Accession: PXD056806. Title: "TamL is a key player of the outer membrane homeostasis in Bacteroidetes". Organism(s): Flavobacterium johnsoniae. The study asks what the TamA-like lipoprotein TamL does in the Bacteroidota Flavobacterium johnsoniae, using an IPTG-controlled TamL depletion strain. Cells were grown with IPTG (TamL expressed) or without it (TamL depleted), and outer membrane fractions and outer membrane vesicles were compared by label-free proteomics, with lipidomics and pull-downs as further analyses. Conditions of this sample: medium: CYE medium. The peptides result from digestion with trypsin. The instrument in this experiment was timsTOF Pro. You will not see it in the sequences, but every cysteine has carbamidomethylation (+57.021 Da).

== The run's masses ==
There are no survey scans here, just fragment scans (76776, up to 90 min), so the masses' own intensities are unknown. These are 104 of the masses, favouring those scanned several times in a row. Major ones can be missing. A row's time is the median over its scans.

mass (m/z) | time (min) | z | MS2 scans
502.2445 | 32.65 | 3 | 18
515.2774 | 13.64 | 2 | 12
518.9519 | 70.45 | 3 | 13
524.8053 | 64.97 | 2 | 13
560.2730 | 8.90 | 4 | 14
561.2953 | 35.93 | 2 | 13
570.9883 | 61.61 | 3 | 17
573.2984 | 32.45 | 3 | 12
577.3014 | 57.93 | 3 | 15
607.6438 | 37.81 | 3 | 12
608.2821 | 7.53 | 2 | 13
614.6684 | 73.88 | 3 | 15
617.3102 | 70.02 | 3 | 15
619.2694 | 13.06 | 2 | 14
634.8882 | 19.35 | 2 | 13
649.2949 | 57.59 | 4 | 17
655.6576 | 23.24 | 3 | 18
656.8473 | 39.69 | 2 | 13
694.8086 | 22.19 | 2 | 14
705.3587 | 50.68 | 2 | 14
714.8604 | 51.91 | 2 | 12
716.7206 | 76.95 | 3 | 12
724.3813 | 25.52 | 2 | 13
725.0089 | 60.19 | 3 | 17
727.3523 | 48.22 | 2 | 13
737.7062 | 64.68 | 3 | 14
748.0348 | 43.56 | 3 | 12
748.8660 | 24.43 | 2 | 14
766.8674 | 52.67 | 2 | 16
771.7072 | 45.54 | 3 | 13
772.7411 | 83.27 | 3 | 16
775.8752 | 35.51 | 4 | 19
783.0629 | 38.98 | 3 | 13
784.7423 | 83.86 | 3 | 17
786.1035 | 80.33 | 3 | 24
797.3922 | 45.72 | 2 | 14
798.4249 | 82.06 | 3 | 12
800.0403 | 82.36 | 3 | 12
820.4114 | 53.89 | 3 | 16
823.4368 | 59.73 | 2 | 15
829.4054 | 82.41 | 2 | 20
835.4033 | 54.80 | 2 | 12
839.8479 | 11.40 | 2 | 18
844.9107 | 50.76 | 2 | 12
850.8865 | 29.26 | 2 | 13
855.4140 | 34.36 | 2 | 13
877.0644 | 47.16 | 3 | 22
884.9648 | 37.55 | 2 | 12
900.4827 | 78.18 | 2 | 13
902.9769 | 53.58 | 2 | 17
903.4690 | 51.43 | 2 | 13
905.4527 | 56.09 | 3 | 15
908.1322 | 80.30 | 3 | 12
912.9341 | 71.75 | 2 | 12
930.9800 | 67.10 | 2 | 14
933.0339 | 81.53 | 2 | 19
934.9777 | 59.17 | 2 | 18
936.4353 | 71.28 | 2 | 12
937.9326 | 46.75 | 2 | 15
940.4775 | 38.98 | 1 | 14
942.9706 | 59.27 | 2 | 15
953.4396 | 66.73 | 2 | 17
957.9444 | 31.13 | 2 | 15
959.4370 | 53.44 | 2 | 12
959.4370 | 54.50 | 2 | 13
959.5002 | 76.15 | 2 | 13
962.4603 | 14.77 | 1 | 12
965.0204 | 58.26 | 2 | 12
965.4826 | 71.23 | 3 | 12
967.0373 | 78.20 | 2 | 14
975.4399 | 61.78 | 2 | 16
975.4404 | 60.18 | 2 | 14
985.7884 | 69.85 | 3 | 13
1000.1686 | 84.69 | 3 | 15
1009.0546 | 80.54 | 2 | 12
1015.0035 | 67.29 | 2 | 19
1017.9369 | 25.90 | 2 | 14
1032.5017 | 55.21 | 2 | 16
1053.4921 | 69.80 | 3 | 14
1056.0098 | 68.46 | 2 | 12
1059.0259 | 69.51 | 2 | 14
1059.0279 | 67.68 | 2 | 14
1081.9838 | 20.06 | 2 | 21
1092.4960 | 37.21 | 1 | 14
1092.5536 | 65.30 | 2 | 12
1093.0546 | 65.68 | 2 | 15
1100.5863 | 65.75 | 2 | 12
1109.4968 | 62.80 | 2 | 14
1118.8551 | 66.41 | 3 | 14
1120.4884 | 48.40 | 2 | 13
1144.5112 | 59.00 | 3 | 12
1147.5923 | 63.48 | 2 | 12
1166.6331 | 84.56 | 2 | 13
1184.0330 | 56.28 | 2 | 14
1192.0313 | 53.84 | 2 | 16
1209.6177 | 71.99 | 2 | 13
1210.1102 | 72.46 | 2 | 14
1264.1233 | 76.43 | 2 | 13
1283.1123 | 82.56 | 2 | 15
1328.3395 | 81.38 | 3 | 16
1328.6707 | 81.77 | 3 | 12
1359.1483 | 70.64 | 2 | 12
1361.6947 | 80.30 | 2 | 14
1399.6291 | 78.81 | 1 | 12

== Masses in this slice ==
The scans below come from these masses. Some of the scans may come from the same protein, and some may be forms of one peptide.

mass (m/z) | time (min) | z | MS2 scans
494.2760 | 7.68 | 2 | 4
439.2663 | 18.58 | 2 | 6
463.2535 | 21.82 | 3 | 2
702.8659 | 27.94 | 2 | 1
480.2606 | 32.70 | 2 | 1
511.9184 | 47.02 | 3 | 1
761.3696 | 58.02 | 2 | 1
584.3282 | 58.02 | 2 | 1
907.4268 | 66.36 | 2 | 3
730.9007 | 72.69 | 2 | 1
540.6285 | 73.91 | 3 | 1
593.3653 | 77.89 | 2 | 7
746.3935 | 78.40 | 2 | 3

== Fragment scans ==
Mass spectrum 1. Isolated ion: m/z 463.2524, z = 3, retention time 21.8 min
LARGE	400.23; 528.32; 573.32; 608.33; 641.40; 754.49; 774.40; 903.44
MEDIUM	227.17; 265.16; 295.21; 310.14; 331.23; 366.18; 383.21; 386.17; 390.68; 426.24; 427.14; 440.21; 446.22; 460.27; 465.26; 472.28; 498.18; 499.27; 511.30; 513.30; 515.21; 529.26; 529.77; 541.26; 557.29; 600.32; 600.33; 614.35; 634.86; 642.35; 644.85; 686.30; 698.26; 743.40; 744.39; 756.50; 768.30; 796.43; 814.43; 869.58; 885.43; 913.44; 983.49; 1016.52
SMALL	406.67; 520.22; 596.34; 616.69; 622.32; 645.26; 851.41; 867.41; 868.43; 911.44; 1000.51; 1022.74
Sequence: TAAKIEEANEALK - 99%
Fragment assignments: 331.23 (y(3)+); 386.17 (int ANEA); 529.26 (b(10)++); 529.77 (b(10)++ iso1); 557.29 (y(5)-NH3+); 596.34 (b(6)-H2O+); 608.33 (y(11)++); 614.35 (b(6)+); 634.86 (y(12)-H2O++); 743.40 (b(7)+); 774.40 (y(7)+); 796.43 (b(8)-H2O+); 814.43 (b(8)+); 885.43 (y(8)-H2O+); 903.44 (y(8)+); 911.44 (b(9)-NH3+); 1016.52 (y(9)+)

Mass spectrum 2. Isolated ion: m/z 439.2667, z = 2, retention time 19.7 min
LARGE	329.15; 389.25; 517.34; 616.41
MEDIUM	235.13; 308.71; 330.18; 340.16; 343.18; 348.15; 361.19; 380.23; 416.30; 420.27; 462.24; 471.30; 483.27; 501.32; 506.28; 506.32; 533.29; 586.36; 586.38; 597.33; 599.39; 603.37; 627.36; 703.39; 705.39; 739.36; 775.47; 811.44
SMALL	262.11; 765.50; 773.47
Sequence: NFVTIRK - 70%
Fragment assignments: 308.71 (y(5)++); 343.18 (b(3)-H2O+); 361.19 (b(3)+); 416.30 (y(3)+); 462.24 (b(4)+); 517.34 (y(4)+); 599.39 (y(5)-NH3+); 616.41 (y(5)+)

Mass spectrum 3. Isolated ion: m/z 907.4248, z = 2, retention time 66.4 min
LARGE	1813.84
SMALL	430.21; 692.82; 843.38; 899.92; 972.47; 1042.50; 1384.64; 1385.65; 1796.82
Sequence: KWDPNMAPYIYMER - 60%
Fragment assignments: 430.21 (b(3)+); 692.82 (y(11)++); 843.38 (b(7)+); 1042.50 (y(8)+); 1384.64 (y(11)+); 1813.84 (precursor+)

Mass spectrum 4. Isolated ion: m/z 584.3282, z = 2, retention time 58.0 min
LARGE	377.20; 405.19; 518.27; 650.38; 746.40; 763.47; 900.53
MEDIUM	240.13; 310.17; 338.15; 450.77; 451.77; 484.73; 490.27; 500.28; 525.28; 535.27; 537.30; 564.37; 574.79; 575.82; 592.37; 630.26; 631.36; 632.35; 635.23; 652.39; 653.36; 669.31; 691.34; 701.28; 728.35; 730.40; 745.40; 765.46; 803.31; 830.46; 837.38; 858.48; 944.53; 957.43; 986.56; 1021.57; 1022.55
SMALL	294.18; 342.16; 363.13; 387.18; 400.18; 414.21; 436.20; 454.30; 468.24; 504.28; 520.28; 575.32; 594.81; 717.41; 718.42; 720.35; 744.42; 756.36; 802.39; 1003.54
Sequence: N[-17.0265]GIHIINLYK - 70%
Fragment assignments: 240.13 (a(3)+); 310.17 (y(2)+); 377.20 (a(4)+); 387.18 (b(4)-H2O+); 405.19 (b(4)+); 450.77 (y(7)++); 454.30 (int IINL); 504.28 (int INLY); 518.27 (b(5)+); 520.28 (y(4)-NH3+); 537.30 (y(4)+); 575.32 (precursor-H2O++); 575.82 (precursor-NH3++); 631.36 (b(6)+); 650.38 (y(5)+); 717.41 (a(7)+); 745.40 (b(7)+); 763.47 (y(6)+); 858.48 (b(8)+); 900.53 (y(7)+); 1003.54 (b(9)-H2O+)

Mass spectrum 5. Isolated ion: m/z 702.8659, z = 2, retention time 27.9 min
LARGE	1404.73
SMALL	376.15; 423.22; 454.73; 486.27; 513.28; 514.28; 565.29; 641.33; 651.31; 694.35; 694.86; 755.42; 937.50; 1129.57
Sequence: NRIEQINNFEK - 90%
Fragment assignments: 423.22 (y(3)+); 513.28 (b(4)+); 565.29 (b(9)++); 641.33 (b(5)+); 651.31 (y(5)+); 694.35 (precursor-NH3++); 1129.57 (b(9)+); 1404.73 (precursor+)

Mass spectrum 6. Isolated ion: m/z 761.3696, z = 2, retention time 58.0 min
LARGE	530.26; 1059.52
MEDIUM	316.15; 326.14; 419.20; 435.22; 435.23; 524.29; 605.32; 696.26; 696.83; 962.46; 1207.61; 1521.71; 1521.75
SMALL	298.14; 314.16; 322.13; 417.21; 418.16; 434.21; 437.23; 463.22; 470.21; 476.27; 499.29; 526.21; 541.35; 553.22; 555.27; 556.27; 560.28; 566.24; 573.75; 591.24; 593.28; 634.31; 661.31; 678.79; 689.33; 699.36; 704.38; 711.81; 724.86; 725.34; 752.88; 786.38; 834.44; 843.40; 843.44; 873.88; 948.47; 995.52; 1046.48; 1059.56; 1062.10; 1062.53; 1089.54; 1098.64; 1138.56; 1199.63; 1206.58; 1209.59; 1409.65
Sequence: ISDFPEEVEISEK - 99%
Fragment assignments: 298.14 (b(3)-H2O+); 316.15 (b(3)+); 417.21 (y(7)++); 463.22 (b(4)+); 476.27 (y(4)+); 530.26 (y(9)++); 560.28 (b(5)+); 605.32 (y(5)+); 661.31 (y(11)++); 704.38 (y(6)+); 962.46 (y(8)+); 1046.48 (b(9)+); 1059.52 (y(9)+); 1206.58 (y(10)+)

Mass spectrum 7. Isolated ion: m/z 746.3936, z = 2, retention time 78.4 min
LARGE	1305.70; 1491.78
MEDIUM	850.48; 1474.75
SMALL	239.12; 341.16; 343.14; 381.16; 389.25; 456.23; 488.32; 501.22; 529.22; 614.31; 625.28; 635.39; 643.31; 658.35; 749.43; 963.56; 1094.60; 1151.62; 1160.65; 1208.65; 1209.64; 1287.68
Sequence: WPGGMLTNFVTIR - 99%
Fragment assignments: 341.16 (b(3)+); 343.14 (int PGGM); 389.25 (y(3)+); 456.23 (int PGGML); 488.32 (y(4)+); 529.22 (b(5)+); 635.39 (y(5)+); 749.43 (y(6)+); 850.48 (y(7)+); 963.56 (y(8)+); 1094.60 (y(9)+); 1151.62 (y(10)+); 1208.65 (y(11)+); 1287.68 (y(12)-H2O+); 1305.70 (y(12)+); 1491.78 (precursor+)

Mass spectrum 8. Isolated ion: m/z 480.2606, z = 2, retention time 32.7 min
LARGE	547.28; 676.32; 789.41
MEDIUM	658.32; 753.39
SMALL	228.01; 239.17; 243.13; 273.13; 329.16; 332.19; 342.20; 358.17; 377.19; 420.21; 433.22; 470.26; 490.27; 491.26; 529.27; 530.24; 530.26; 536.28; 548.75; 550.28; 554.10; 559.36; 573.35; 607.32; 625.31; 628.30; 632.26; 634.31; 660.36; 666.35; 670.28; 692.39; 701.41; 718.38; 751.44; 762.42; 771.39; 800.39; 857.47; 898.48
Sequence: AVIEGLSDR - 99%
Fragment assignments: 243.13 (int IE); 342.20 (int VIE); 470.26 (b(5)+); 529.27 (y(5)-H2O+); 547.28 (y(5)+); 658.32 (y(6)-H2O+); 676.32 (y(6)+); 771.39 (y(7)-H2O+); 789.41 (y(7)+)

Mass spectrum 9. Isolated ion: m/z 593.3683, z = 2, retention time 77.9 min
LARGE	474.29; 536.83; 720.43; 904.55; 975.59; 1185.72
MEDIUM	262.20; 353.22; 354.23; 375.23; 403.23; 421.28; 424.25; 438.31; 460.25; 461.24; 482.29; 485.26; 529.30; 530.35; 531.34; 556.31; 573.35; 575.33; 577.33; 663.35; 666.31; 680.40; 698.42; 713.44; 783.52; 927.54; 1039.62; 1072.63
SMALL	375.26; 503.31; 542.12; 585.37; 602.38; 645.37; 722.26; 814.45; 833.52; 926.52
Sequence: LPAALFVVDIK - 99%
Fragment assignments: 353.22 (b(4)+); 403.23 (int AALF); 461.24 (int FVVD); 474.29 (y(4)+); 536.83 (y(10)++); 573.35 (y(5)+); 720.43 (y(6)+); 833.52 (y(7)+); 904.55 (y(8)+); 926.52 (b(9)+); 975.59 (y(9)+); 1039.62 (b(10)+); 1072.63 (y(10)+)

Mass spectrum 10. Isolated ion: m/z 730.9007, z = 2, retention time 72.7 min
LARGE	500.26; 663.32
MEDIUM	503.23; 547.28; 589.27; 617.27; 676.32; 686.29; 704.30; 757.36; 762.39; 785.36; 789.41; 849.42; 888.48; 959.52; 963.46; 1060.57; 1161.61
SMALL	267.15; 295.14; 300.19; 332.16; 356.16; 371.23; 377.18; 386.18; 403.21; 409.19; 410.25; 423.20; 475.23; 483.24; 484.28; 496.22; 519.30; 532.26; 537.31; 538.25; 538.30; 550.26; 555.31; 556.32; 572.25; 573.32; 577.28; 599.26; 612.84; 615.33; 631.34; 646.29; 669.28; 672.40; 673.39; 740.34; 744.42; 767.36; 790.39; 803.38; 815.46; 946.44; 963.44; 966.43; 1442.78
Against scan 8, the neutral mass is about 501.28 Da heavier. Shared peaks include scan 8's y(5)+, y(6)+ and y(7)+.
Sequence: SLVTTAVIEGLSDR - 99%
Fragment assignments: 300.19 (b(3)+); 377.18 (y(3)+); 484.28 (b(5)-H2O+); 547.28 (y(5)+); 555.31 (b(6)-H2O+); 573.32 (b(6)+); 672.40 (b(7)+); 676.32 (y(6)+); 789.41 (y(7)+); 888.48 (y(8)+); 959.52 (y(9)+); 1060.57 (y(10)+); 1161.61 (y(11)+)

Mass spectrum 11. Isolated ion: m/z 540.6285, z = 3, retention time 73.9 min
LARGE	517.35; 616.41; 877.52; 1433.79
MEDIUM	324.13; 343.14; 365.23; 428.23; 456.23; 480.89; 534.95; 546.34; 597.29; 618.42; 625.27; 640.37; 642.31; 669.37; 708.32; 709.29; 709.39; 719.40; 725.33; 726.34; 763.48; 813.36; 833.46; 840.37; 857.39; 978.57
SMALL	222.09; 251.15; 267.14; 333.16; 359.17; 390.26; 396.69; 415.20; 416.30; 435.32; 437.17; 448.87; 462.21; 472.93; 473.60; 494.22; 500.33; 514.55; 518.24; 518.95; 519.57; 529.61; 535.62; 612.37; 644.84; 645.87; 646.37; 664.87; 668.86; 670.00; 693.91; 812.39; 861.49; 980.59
Against scan 7, this peptide measures about 128.09 Da heavier. Shifted by that mass: that scan's y(3)+ to 517.35 (y(4)+ here), y(4)+ to 616.41 (y(5)+ here), y(5)+ to 763.48 (y(6)+ here), y(6)+ to 877.52 (y(7)+ here), y(7)+ to 978.57 (y(8)+ here).
Sequence: WPGGMLTNFVTIRK - 99%
Fragment assignments: 343.14 (int PGGM); 416.30 (y(3)+); 517.35 (y(4)+); 534.95 (precursor-NH3+++); 546.34 (y(9)++); 616.41 (y(5)+); 640.37 (y(11)++); 642.31 (b(6)+); 725.33 (b(7)-H2O+); 763.48 (y(6)+); 840.37 (b(8)-NH3+); 857.39 (b(8)+); 877.52 (y(7)+); 978.57 (y(8)+); 1433.79 (y(13)+)

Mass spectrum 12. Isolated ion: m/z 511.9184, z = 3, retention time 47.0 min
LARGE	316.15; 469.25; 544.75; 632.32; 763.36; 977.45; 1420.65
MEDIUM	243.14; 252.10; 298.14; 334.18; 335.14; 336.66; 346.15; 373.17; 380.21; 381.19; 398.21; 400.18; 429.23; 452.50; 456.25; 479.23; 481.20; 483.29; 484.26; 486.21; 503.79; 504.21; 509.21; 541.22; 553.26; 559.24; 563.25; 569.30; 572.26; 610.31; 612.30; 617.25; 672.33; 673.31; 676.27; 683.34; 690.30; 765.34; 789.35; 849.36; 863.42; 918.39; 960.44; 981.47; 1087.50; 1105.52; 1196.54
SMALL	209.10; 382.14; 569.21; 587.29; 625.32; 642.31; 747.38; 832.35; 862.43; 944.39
Sequence: LSDLQDVMYAHNK - 99%
Fragment assignments: 209.10 (int AH); 243.14 (y(2)-H2O+); 298.14 (b(3)-H2O+); 316.15 (b(3)+); 380.21 (y(3)-H2O+); 381.19 (y(3)-NH3+); 398.21 (y(3)+); 429.23 (b(4)+); 469.25 (y(4)+); 509.21 (int DVMY); 544.75 (y(9)-NH3++); 553.26 (y(9)++); 632.32 (y(5)+); 672.33 (b(6)+); 763.36 (y(6)+); 862.43 (y(7)+); 960.44 (y(8)-NH3+); 977.45 (y(8)+); 1087.50 (y(9)-H2O+); 1105.52 (y(9)+); 1420.65 (y(12)+)

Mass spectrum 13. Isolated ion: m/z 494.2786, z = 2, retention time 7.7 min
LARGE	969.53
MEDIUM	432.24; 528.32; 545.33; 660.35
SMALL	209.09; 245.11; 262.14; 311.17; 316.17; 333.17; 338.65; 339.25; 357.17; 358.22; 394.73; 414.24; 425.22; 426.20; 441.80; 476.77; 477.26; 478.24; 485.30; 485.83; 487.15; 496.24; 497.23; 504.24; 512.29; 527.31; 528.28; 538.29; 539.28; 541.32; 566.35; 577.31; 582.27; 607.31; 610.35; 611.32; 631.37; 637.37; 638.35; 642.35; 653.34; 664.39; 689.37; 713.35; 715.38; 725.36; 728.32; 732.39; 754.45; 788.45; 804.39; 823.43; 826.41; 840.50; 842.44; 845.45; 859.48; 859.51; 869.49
Sequence: QAKDIVADK - 99%
Fragment assignments: 245.11 (y(2)-NH3+); 262.14 (y(2)+); 311.17 (b(3)-NH3+); 333.17 (y(3)+); 394.73 (y(7)++); 414.24 (y(4)-H2O+); 425.22 (b(4)-H2O+); 426.20 (b(4)-NH3+); 432.24 (y(4)+); 527.31 (y(5)-H2O+); 538.29 (b(5)-H2O+); 539.28 (b(5)-NH3+); 545.33 (y(5)+); 637.37 (b(6)-H2O+); 638.35 (b(6)-NH3+); 642.35 (y(6)-H2O+); 660.35 (y(6)+); 788.45 (y(7)+); 823.43 (b(8)-H2O+); 859.48 (y(8)+)

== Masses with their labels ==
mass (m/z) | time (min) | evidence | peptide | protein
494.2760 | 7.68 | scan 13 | QAKDIVADK | rpsB
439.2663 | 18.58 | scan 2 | NFVTIRK (uncertain) | rpsB, if the peptide is right
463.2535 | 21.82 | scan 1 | TAAKIEEANEALK | rpsB
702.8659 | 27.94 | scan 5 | NRIEQINNFEK | Polyphosphate kinase-2-related domain-containing protein (A5F9T8)
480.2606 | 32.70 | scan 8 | AVIEGLSDR | rpsB
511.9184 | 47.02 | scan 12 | LSDLQDVMYAHNK | Polyphosphate kinase-2-related domain-containing protein (A5F9T8)
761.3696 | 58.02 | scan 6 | ISDFPEEVEISEK | ATP-dependent RNA helicase RhlE (A0A1M5P2R2)
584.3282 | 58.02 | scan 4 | N[-17.0265]GIHIINLYK (uncertain) | rpsB, if the peptide is right
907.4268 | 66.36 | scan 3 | KWDPNMAPYIYMER (uncertain) | rpsB, if the peptide is right
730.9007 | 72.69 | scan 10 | SLVTTAVIEGLSDR | rpsB
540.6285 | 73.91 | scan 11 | WPGGMLTNFVTIRK | rpsB
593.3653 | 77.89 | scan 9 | LPAALFVVDIK | rpsB
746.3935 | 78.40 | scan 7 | WPGGMLTNFVTIR | rpsB

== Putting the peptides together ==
- Scans 1, 7, 8, 9, 10, 11 and 13: 7 peptides of Small ribosomal subunit protein uS2 (rpsB, A5FJG9). These scans cover residues 47-59, 76-84, 97-110, 158-168 and 216-229 of its 254 residues. Scans 2, 3 and 4 may belong here too.
- Scans 5 and 12: 2 peptides of Polyphosphate kinase-2-related domain-containing protein (Fjoh_5030, A5F9T8). These scans cover residues 44-56 and 160-170 of its 292 residues.